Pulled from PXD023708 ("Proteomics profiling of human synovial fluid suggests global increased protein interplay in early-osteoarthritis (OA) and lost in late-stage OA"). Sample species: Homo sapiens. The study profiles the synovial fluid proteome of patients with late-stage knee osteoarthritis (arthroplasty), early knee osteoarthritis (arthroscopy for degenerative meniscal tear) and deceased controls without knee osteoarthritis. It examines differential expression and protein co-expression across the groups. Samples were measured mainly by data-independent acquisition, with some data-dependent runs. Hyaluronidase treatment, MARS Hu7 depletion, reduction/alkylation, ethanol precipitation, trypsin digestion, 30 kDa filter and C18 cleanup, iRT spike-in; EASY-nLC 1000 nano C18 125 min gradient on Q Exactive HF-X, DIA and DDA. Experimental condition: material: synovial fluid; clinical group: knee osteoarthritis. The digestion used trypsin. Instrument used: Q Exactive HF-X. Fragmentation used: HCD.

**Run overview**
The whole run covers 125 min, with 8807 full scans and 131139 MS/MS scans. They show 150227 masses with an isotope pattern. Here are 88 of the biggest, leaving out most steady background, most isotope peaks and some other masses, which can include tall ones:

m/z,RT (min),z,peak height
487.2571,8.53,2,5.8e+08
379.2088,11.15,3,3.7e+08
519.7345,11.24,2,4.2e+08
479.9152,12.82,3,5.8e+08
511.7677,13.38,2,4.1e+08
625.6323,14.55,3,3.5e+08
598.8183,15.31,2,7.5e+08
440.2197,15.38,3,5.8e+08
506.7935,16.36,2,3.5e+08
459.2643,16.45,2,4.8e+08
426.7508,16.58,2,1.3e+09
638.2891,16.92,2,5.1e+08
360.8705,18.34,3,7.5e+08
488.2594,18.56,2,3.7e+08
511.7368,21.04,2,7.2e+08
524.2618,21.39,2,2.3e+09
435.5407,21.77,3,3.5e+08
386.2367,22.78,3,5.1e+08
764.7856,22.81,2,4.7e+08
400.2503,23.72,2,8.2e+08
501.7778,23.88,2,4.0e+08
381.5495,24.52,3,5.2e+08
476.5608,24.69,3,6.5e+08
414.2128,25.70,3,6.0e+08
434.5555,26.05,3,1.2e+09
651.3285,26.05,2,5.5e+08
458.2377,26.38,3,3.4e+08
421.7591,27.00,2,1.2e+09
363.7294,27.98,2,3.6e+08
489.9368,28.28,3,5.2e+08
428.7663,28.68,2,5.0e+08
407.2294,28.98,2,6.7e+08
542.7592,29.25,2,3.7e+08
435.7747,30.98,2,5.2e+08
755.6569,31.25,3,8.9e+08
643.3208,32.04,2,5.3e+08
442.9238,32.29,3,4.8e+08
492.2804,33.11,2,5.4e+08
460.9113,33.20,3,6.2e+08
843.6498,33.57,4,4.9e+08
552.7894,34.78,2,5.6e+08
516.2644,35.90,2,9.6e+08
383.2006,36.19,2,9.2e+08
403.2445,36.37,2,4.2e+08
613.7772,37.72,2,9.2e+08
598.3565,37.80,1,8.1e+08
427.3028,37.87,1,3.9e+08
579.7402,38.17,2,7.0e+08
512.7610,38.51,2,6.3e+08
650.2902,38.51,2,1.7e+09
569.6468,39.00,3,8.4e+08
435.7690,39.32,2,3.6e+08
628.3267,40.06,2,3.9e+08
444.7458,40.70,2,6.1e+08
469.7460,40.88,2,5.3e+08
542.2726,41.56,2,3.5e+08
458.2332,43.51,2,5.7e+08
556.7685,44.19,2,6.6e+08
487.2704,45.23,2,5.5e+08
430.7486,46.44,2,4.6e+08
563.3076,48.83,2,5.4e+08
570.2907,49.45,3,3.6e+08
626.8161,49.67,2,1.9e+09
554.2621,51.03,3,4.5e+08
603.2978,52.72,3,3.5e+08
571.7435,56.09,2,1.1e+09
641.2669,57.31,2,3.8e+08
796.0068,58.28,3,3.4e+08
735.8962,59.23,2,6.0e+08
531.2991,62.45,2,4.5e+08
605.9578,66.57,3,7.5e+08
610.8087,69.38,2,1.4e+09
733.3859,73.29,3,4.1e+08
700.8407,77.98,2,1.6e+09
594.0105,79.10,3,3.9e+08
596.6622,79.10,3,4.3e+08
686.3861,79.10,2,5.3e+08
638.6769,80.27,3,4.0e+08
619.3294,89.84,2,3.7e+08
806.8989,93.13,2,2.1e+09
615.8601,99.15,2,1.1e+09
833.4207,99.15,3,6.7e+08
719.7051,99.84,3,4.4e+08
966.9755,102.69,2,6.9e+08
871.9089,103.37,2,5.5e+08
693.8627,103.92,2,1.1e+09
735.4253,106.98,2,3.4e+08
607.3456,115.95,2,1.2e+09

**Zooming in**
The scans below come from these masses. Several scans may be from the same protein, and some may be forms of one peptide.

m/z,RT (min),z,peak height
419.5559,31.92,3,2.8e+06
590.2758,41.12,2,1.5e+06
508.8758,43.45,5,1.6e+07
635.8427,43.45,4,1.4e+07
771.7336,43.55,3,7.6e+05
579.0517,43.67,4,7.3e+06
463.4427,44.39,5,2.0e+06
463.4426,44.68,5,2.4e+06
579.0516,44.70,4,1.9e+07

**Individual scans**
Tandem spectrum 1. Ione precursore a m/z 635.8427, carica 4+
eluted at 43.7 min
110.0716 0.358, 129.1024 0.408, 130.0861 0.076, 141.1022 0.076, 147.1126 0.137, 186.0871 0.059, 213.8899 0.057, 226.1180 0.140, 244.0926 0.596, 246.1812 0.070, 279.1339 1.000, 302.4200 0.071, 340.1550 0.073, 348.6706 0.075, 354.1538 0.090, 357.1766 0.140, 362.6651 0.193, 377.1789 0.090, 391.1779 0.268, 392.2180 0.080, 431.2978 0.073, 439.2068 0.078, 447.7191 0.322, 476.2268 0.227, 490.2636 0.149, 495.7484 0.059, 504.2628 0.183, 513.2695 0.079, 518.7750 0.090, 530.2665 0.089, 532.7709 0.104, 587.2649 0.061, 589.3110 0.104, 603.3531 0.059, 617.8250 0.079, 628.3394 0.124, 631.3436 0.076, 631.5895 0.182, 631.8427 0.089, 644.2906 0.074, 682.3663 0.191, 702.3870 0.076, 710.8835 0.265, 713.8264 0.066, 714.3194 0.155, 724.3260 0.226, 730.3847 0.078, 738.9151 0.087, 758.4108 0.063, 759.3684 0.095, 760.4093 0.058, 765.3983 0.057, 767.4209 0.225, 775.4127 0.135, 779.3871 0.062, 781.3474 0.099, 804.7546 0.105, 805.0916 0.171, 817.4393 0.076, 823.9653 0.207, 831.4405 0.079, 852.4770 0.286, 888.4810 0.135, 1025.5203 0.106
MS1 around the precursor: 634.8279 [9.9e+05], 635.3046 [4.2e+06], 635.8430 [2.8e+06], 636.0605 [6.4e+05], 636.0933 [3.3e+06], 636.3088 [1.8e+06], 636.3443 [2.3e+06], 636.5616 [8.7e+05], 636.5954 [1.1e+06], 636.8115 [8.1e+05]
Match: KAEEEHLGILGPQLHADVGDK[Carbamidomethyl]VK - moderate
From: Ceruloplasmin (CP, P00450), if the peptide is right
What each peak is: 147.1126 (y1); 246.1812 (y2); 431.2978 (y3); 603.3531 (y5); 817.4393 (y7); 888.4810 (y8); 1025.5203 (y9); 513.2695 (y9(2+)); 682.3663 (y12(2+)); 710.8835 (y13(2+)); 767.4209 (y14(2+)); 823.9653 (y15(2+)); 852.4770 (y16(2+)); 804.7546 (y22(3+)); 587.2649 (b5); 724.3260 (b6); 362.6651 (b6(2+)); 447.7191 (b8(2+)); 504.2628 (b9(2+)); 589.3110 (b11(2+)); 758.4108 (b14(2+)); 129.1024 (y1-H2O); 130.0861 (y1-NH3); 354.1538 (b6-NH3(2+)); 439.2068 (b8-NH3(2+)); 495.7484 (b9-NH3(2+)); 631.3436 (parent-H2O(4+)); 631.5895 (parent-NH3(4+)); 226.1180 (int. PQ); 110.0716 (H immonium); 631.8427 (parent-NH3(4+) 13C); 805.0916 (y22(3+) 13C)

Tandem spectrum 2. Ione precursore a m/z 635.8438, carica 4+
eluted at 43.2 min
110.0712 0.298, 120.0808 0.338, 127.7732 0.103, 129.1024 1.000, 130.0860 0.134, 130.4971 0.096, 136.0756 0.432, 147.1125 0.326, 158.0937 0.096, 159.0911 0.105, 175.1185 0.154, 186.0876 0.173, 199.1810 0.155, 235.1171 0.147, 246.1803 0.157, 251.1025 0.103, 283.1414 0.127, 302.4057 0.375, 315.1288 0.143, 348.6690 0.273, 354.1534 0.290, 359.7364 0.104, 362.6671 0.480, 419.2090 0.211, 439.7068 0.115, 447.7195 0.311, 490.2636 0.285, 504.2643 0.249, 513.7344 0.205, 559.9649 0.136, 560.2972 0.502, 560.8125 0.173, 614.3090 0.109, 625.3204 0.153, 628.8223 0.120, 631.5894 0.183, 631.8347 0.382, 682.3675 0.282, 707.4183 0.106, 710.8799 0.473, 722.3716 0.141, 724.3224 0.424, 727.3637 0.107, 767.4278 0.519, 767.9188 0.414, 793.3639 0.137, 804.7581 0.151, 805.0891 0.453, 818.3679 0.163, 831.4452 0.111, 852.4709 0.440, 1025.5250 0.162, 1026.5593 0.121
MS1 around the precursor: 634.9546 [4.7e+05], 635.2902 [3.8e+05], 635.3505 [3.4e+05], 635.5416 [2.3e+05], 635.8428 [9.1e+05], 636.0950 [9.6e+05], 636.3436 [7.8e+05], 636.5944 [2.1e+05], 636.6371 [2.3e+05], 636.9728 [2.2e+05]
Match: KAEEEHLGILGPQLH[Carbamidomethyl]ADVGDKVK - low; alternatively KAEEEHLGILGPQLHADVGDK[Carbamidomethyl]VK - very low
Too few site-determining ions to place the modification firmly.
From: Ceruloplasmin (CP, P00450), if the peptide is right
What each peak is (first sequence): 147.1125 (y1); 246.1803 (y2); 831.4452 (y8); 1025.5250 (y9); 682.3675 (y12(2+)); 710.8799 (y13(2+)); 767.4278 (y14(2+)); 852.4709 (y16(2+)); 804.7581 (y22(3+)); 724.3224 (b6); 362.6671 (b6(2+)); 419.2090 (b7(2+)); 447.7195 (b8(2+)); 504.2643 (b9(2+)); 560.8125 (b10(2+)); 129.1024 (y1-H2O); 130.0860 (y1-NH3); 625.3204 (y11-NH3(2+)); 354.1534 (b6-NH3(2+)); 631.5894 (parent-NH3(4+)); 283.1414 (int. GPQ); 110.0712 (H immonium); 631.8347 (parent-NH3(4+) 13C)

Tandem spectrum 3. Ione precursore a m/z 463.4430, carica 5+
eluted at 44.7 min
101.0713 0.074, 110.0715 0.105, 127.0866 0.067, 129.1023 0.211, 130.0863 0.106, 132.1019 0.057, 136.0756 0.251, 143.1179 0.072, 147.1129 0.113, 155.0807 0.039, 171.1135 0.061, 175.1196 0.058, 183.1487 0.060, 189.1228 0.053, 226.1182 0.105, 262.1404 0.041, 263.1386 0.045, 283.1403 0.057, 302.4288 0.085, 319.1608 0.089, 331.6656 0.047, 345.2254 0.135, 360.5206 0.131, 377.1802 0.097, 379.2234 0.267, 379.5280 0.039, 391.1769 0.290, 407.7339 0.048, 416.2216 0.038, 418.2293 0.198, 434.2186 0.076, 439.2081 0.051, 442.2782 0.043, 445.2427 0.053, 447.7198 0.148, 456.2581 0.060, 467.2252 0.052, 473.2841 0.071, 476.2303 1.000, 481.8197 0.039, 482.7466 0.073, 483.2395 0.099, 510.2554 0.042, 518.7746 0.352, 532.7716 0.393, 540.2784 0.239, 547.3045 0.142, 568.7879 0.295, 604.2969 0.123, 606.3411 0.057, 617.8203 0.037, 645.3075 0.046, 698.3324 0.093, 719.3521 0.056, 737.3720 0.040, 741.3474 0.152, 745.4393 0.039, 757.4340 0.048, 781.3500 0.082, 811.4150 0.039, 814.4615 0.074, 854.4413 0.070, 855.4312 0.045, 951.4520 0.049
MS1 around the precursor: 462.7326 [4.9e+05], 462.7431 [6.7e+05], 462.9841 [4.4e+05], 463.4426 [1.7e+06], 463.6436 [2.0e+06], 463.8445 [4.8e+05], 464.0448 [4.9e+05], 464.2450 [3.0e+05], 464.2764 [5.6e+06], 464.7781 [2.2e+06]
Match: KAEEEH[Carbamidomethyl]LGILGPQLHADVGDK - low; alternatively K[Carbamidomethyl]AEEEHLGILGPQLHADVGDK - very low; alternatively KAEEE[Carbamidomethyl]HLGILGPQLHADVGDK - very low; alternatively KAEE[Carbamidomethyl]EHLGILGPQLHADVGDK - very low
Too few site-determining ions to place the modification firmly.
From: Ceruloplasmin (CP, P00450), if the peptide is right
What each peak is (first sequence): 147.1129 (y1); 262.1404 (y2); 319.1608 (y3); 418.2293 (y4); 604.2969 (y6); 741.3474 (y7); 854.4413 (y8); 540.2784 (y10(2+)); 360.5206 (y10(3+)); 568.7879 (y11(2+)); 379.5280 (y11(3+)); 781.3500 (b6); 391.1769 (b6(2+)); 447.7198 (b7(2+)); 951.4520 (b8); 476.2303 (b8(2+)); 532.7716 (b9(2+)); 617.8203 (b11(2+)); 129.1023 (y1-H2O); 130.0863 (y1-NH3); 482.7466 (y9-H2O(2+)); 483.2395 (y9-NH3(2+)); 439.2081 (b7-NH3(2+)); 467.2252 (b8-H2O(2+)); 127.0866 (int. GP-CO); 143.1179 (int. LG-CO); 155.0807 (int. GP); 171.1135 (int. LG); 226.1182 (int. PQ); 283.1403 (int. GPQ); 101.0713 (Q immonium); 110.0715 (H immonium)

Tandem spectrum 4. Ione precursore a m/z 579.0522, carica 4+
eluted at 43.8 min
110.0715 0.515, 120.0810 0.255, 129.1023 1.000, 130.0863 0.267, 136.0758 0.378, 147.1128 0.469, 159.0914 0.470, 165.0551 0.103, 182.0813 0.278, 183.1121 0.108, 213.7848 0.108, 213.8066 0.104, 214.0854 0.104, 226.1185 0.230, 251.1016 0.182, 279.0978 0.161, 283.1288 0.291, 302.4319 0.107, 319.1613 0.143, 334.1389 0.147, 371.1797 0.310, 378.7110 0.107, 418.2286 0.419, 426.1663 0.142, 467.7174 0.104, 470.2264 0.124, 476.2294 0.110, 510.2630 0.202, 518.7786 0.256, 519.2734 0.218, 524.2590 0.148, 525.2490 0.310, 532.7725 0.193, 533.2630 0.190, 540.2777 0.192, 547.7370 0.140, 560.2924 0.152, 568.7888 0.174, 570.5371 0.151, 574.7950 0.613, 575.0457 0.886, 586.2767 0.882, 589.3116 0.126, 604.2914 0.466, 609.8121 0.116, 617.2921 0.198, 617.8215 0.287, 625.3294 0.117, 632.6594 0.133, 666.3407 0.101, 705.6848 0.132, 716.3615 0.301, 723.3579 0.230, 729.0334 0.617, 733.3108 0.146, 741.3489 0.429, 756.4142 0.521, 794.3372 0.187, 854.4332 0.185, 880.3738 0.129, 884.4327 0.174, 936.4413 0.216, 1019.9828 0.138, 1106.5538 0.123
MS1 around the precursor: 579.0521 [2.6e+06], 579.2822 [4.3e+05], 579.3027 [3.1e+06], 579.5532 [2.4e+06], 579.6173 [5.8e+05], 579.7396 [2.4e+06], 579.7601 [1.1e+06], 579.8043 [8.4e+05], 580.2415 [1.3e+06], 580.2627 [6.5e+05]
Match: KAEEEH[Carbamidomethyl]LGILGPQLHADVGDK - low; alternatively KAEEE[Carbamidomethyl]HLGILGPQLHADVGDK - very low; alternatively KAEE[Carbamidomethyl]EHLGILGPQLHADVGDK - very low; alternatively KAE[Carbamidomethyl]EEHLGILGPQLHADVGDK - very low
Too few site-determining ions to place the modification firmly.
From: Ceruloplasmin (CP, P00450), if the peptide is right
What each peak is (first sequence): 147.1128 (y1); 319.1613 (y3); 418.2286 (y4); 533.2630 (y5); 604.2914 (y6); 741.3489 (y7); 371.1797 (y7(2+)); 854.4332 (y8); 540.2777 (y10(2+)); 568.7888 (y11(2+)); 625.3294 (y12(2+)); 729.0334 (y20(3+)); 476.2294 (b8(2+)); 532.7725 (b9(2+)); 589.3116 (b10(2+)); 617.8215 (b11(2+)); 666.3407 (b12(2+)); 632.6594 (b17(3+)); 129.1023 (y1-H2O); 130.0863 (y1-NH3); 586.2767 (y6-H2O); 183.1121 (b2-NH3); 467.7174 (b8-NH3(2+)); 524.2590 (b9-NH3(2+)); 574.7950 (parent-NH3(4+)); 226.1185 (int. PQ); 110.0715 (H immonium); 575.0457 (parent-NH3(4+) 13C)

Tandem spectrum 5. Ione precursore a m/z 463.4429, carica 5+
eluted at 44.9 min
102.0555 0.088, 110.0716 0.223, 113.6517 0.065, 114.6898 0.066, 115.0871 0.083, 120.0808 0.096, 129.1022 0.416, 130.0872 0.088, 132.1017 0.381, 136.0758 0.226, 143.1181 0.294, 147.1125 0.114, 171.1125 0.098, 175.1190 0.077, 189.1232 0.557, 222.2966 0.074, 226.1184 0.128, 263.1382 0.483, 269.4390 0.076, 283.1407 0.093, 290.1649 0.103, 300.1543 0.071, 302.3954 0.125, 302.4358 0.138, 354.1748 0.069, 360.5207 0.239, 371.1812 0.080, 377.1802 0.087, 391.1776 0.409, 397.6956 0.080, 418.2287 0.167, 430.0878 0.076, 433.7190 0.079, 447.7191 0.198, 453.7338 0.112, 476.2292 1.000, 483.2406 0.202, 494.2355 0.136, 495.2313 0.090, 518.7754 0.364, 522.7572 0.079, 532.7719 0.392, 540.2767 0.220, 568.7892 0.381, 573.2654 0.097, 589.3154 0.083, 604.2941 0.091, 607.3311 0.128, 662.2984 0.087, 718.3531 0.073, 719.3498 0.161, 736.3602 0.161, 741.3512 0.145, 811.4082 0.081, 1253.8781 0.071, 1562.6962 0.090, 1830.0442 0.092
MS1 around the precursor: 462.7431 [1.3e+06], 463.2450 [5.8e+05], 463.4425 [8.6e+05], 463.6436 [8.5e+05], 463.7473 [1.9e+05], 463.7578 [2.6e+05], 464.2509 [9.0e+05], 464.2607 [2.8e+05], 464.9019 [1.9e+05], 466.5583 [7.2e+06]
Match: KAEEEH[Carbamidomethyl]LGILGPQLHADVGDK - low; alternatively K[Carbamidomethyl]AEEEHLGILGPQLHADVGDK - very low; alternatively KAEEE[Carbamidomethyl]HLGILGPQLHADVGDK - very low; alternatively KAEE[Carbamidomethyl]EHLGILGPQLHADVGDK - very low
Too few site-determining ions to place the modification firmly.
From: Ceruloplasmin (CP, P00450), if the peptide is right
What each peak is (first sequence): 147.1125 (y1); 418.2287 (y4); 604.2941 (y6); 741.3512 (y7); 371.1812 (y7(2+)); 540.2767 (y10(2+)); 360.5207 (y10(3+)); 568.7892 (y11(2+)); 391.1776 (b6(2+)); 447.7191 (b7(2+)); 476.2292 (b8(2+)); 532.7719 (b9(2+)); 589.3154 (b10(2+)); 129.1022 (y1-H2O); 130.0872 (y1-NH3); 483.2406 (y9-NH3(2+)); 143.1181 (int. LG-CO); 171.1125 (int. LG); 226.1184 (int. PQ); 283.1407 (int. GPQ); 494.2355 (int. EH[Carbamidomethyl]LG); 102.0555 (E immonium); 110.0716 (H immonium)

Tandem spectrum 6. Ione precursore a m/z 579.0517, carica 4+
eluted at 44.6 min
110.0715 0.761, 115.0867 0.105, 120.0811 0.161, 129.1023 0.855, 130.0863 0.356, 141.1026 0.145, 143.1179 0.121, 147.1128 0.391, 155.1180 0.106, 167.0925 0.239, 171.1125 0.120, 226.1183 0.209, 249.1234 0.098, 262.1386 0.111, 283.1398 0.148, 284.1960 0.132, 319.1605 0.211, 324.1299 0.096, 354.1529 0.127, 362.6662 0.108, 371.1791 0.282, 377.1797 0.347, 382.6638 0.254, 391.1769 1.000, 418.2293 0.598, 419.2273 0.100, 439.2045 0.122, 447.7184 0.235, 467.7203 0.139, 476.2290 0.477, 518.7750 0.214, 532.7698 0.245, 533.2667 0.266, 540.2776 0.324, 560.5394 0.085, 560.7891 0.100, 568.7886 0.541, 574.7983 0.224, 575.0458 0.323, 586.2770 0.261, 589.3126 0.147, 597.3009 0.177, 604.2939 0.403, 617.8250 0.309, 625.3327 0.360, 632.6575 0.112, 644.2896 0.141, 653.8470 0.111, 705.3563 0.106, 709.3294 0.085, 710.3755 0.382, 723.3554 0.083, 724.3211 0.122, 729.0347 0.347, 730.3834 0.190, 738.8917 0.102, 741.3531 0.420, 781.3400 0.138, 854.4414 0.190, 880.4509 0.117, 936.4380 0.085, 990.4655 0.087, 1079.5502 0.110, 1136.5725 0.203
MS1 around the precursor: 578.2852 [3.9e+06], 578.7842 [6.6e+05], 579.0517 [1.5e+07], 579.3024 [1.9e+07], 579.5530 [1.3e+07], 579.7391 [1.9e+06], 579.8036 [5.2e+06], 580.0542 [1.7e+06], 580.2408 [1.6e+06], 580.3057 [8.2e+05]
Match: K[Carbamidomethyl]AEEEHLGILGPQLHADVGDK - very low; alternatively [Carbamidomethyl]-KAEEEHLGILGPQLHADVGDK - very low; alternatively KAEEE[Carbamidomethyl]HLGILGPQLHADVGDK - very low; alternatively KAEE[Carbamidomethyl]EHLGILGPQLHADVGDK - very low
Too few site-determining ions to place the modification firmly.
From: Ceruloplasmin (CP, P00450), if the peptide is right
What each peak is (first sequence): 147.1128 (y1); 262.1386 (y2); 319.1605 (y3); 418.2293 (y4); 604.2939 (y6); 741.3531 (y7); 371.1791 (y7(2+)); 854.4414 (y8); 1079.5502 (y10); 540.2776 (y10(2+)); 1136.5725 (y11); 568.7886 (y11(2+)); 625.3327 (y12(2+)); 710.3755 (y14(2+)); 644.2896 (b5); 781.3400 (b6); 391.1769 (b6(2+)); 447.7184 (b7(2+)); 476.2290 (b8(2+)); 532.7698 (b9(2+)); 589.3126 (b10(2+)); 617.8250 (b11(2+)); 730.3834 (b13(2+)); 632.6575 (b17(3+)); 129.1023 (y1-H2O); 130.0863 (y1-NH3); 586.2770 (y6-H2O); 724.3211 (y7-NH3); 362.6662 (y7-NH3(2+)); 120.0811 (b2-H2O(2+)); 249.1234 (b4-H2O(2+)); 382.6638 (b6-NH3(2+)); 439.2045 (b7-NH3(2+)); 467.7203 (b8-NH3(2+)); 574.7983 (parent-NH3(4+)); 143.1179 (int. LG-CO); 171.1125 (int. LG); 226.1183 (int. PQ); 283.1398 (int. GPQ); 284.1960 (int. LGI); 324.1299 (int. HAD); 110.0715 (H immonium); 533.2667 (b9(2+) 13C); 575.0458 (parent-NH3(4+) 13C)

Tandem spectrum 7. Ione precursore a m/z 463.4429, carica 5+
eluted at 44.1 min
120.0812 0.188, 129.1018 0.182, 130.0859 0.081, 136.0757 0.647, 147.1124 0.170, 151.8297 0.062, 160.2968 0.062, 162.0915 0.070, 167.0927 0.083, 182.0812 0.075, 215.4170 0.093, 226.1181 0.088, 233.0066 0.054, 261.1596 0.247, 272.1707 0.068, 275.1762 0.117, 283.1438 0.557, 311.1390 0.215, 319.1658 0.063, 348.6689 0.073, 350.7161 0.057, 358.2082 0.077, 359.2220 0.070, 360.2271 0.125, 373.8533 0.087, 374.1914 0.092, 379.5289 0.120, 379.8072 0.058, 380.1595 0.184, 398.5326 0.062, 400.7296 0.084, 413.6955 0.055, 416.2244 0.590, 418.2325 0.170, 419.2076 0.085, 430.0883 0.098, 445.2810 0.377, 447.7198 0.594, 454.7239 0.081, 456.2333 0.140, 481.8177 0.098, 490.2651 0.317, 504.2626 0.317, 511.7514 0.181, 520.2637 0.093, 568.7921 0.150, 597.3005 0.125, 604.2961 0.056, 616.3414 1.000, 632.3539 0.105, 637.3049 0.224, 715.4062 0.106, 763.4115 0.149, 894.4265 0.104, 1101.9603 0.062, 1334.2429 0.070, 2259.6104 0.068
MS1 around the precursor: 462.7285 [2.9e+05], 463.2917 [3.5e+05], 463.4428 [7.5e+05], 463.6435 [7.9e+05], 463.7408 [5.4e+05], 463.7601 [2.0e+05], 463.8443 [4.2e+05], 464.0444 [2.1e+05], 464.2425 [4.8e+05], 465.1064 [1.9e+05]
Match: KAEEEHLGILGPQLH[Carbamidomethyl]ADVGDK - moderate
From: Ceruloplasmin (CP, P00450), if the peptide is right
What each peak is: 147.1124 (y1); 319.1658 (y3); 418.2325 (y4); 604.2961 (y6); 456.2333 (y8(2+)); 520.2637 (y9(2+)); 568.7921 (y10(2+)); 379.5289 (y10(3+)); 597.3005 (y11(2+)); 398.5326 (y11(3+)); 419.2076 (b7(2+)); 894.4265 (b8); 447.7198 (b8(2+)); 504.2626 (b9(2+)); 129.1018 (y1-H2O); 130.0859 (y1-NH3); 511.7514 (y9-NH3(2+))

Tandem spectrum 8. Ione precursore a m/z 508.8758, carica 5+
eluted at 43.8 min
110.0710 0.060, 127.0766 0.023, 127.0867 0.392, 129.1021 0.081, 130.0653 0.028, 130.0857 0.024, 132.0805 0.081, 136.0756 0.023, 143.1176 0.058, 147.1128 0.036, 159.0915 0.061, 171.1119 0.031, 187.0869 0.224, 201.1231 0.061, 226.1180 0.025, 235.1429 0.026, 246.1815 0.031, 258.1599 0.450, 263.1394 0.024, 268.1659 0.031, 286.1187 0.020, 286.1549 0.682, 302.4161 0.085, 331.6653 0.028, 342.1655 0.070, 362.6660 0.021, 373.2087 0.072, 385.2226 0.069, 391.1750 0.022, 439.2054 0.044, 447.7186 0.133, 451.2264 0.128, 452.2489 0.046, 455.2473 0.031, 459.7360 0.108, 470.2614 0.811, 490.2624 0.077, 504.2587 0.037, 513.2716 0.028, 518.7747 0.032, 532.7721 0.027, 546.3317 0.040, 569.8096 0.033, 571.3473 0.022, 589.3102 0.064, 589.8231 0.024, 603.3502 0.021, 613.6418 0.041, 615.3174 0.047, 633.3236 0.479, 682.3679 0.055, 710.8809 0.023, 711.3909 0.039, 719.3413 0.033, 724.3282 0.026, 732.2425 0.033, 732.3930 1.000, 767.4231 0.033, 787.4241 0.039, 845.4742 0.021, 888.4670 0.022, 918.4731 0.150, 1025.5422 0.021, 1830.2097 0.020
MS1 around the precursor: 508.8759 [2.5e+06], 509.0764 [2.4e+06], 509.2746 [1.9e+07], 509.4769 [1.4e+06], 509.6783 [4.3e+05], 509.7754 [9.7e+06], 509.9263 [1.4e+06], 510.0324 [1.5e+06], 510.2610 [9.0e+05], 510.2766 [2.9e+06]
Match: KAEEEHLGILGPQLHADVGDK[Carbamidomethyl]VK - very low
From: Ceruloplasmin (CP, P00450), if the peptide is right
What each peak is: 147.1128 (y1); 246.1815 (y2); 546.3317 (y4); 603.3502 (y5); 888.4670 (y8); 1025.5422 (y9); 513.2716 (y9(2+)); 569.8096 (y10(2+)); 682.3679 (y12(2+)); 455.2473 (y12(3+)); 710.8809 (y13(2+)); 767.4231 (y14(2+)); 724.3282 (b6); 362.6660 (b6(2+)); 447.7186 (b8(2+)); 504.2587 (b9(2+)); 589.3102 (b11(2+)); 613.6418 (b17(3+)); 129.1021 (y1-H2O); 130.0857 (y1-NH3); 439.2054 (b8-NH3(2+)); 110.0710 (H immonium)

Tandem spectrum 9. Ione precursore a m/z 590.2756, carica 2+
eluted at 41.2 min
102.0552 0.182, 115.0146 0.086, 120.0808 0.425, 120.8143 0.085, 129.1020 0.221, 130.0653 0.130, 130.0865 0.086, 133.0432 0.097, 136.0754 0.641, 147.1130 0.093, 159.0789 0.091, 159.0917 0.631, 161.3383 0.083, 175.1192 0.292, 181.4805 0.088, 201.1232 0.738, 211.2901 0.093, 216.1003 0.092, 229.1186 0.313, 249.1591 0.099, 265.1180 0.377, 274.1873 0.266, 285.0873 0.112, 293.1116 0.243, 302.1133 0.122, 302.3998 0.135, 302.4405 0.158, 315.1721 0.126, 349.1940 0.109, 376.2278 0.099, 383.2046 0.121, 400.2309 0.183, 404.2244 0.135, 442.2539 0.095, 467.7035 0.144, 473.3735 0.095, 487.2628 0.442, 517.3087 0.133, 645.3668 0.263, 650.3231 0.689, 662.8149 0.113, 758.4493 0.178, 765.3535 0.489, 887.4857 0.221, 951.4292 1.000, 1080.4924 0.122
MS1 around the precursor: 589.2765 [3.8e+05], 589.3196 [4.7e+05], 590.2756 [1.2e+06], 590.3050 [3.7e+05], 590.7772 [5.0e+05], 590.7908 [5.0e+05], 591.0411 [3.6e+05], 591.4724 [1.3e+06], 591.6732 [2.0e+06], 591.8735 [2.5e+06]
Match: VEWDYSPQR - very high
From: Ceruloplasmin (CP, P00450)
What each peak is: 175.1192 (y1); 400.2309 (y3); 487.2628 (y4); 650.3231 (y5); 765.3535 (y6); 951.4292 (y7); 229.1186 (b2); 383.2046 (y3-NH3); 467.7035 (y7-NH3(2+)); 201.1232 (a2); 302.1133 (int. WD); 102.0552 (E immonium); 136.0754 (Y immonium); 159.0917 (W immonium)

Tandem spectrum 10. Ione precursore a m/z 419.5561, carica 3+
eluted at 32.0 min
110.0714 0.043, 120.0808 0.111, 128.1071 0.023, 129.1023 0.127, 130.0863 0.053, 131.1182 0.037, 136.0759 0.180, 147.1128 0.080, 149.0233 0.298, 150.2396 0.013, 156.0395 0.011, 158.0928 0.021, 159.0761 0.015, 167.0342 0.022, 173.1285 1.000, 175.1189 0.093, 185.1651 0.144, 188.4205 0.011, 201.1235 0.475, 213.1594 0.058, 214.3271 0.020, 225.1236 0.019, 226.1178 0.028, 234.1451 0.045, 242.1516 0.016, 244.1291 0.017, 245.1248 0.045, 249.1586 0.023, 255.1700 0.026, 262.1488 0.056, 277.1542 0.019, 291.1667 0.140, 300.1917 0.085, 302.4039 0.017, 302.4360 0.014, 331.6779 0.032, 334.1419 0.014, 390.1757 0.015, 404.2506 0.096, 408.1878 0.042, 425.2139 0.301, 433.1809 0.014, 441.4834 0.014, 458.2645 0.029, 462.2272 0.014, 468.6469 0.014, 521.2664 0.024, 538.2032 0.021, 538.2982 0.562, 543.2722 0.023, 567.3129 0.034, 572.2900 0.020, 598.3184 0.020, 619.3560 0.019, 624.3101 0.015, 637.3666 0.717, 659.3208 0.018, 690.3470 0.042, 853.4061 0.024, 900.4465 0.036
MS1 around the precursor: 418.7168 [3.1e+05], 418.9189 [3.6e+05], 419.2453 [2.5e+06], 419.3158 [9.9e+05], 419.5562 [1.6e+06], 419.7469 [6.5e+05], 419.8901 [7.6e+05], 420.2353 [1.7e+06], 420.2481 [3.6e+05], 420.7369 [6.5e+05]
Match: LDKGEFYIGSK - very high
From: Ceruloplasmin (CP, P00450)
What each peak is: 147.1128 (y1); 234.1451 (y2); 291.1667 (y3); 404.2506 (y4); 567.3129 (y5); 900.4465 (y8); 572.2900 (y10(2+)); 543.2722 (b5); 690.3470 (b6); 853.4061 (b7); 129.1023 (y1-H2O); 130.0863 (y1-NH3); 201.1235 (a2); 334.1419 (int. GEF); 120.0808 (F immonium); 136.0759 (Y immonium)

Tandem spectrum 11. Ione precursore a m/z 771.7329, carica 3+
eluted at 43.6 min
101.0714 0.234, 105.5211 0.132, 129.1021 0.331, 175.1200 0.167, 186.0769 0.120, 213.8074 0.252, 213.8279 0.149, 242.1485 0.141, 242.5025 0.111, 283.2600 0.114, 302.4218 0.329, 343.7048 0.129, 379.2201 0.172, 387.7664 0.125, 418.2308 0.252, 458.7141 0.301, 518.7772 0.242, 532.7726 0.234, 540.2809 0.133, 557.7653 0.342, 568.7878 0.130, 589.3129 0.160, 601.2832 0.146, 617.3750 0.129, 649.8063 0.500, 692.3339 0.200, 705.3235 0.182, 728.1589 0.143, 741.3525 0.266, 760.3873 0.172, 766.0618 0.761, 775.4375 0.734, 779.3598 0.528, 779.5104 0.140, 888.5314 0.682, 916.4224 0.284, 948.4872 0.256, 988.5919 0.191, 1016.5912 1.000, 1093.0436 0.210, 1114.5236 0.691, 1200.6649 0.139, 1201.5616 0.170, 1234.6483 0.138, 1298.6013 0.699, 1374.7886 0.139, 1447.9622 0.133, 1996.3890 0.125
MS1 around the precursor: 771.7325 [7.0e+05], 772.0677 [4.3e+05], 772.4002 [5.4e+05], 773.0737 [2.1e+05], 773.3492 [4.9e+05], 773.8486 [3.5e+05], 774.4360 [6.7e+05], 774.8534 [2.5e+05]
Match: KAEEEH[Carbamidomethyl]LGILGPQLHADVGDK - very low
From: Ceruloplasmin (CP, P00450), if the peptide is right
What each peak is: 418.2308 (y4); 741.3525 (y7); 540.2809 (y10(2+)); 568.7878 (y11(2+)); 1093.0436 (y20(2+)); 532.7726 (b9(2+)); 589.3129 (b10(2+)); 1234.6483 (b11); 948.4872 (b17(2+)); 129.1021 (y1-H2O); 766.0618 (parent-NH3(3+)); 101.0714 (Q immonium)

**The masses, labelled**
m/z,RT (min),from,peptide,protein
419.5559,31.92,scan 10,LDKGEFYIGSK,CP
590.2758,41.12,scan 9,VEWDYSPQR,CP
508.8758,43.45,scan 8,KAEEEHLGILGPQLHADVGDK[Carbamidomethyl]VK (only a guess),"CP, if the peptide is right"
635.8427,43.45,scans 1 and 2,KAEEEHLGILGPQLHADVGDK[Carbamidomethyl]VK (uncertain),"CP, if the peptide is right"
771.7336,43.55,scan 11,KAEEEH[Carbamidomethyl]LGILGPQLHADVGDK (only a guess),"CP, if the peptide is right"
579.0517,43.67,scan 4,KAEEEH[Carbamidomethyl]LGILGPQLHADVGDK (only a guess),"CP, if the peptide is right"
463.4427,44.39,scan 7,KAEEEHLGILGPQLH[Carbamidomethyl]ADVGDK (uncertain),"CP, if the peptide is right"
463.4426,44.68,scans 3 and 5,KAEEEH[Carbamidomethyl]LGILGPQLHADVGDK (only a guess),"CP, if the peptide is right"
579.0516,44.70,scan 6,K[Carbamidomethyl]AEEEHLGILGPQLHADVGDK (only a guess),"CP, if the peptide is right"

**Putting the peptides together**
- Scans 9 and 10: 2 peptides of Ceruloplasmin (CP, P00450). These scans cover residues 741-749 and 768-778 of its 1065 residues. Scans 1, 2, 3, 4, 5, 6, 7, 8 and 11 may belong here too.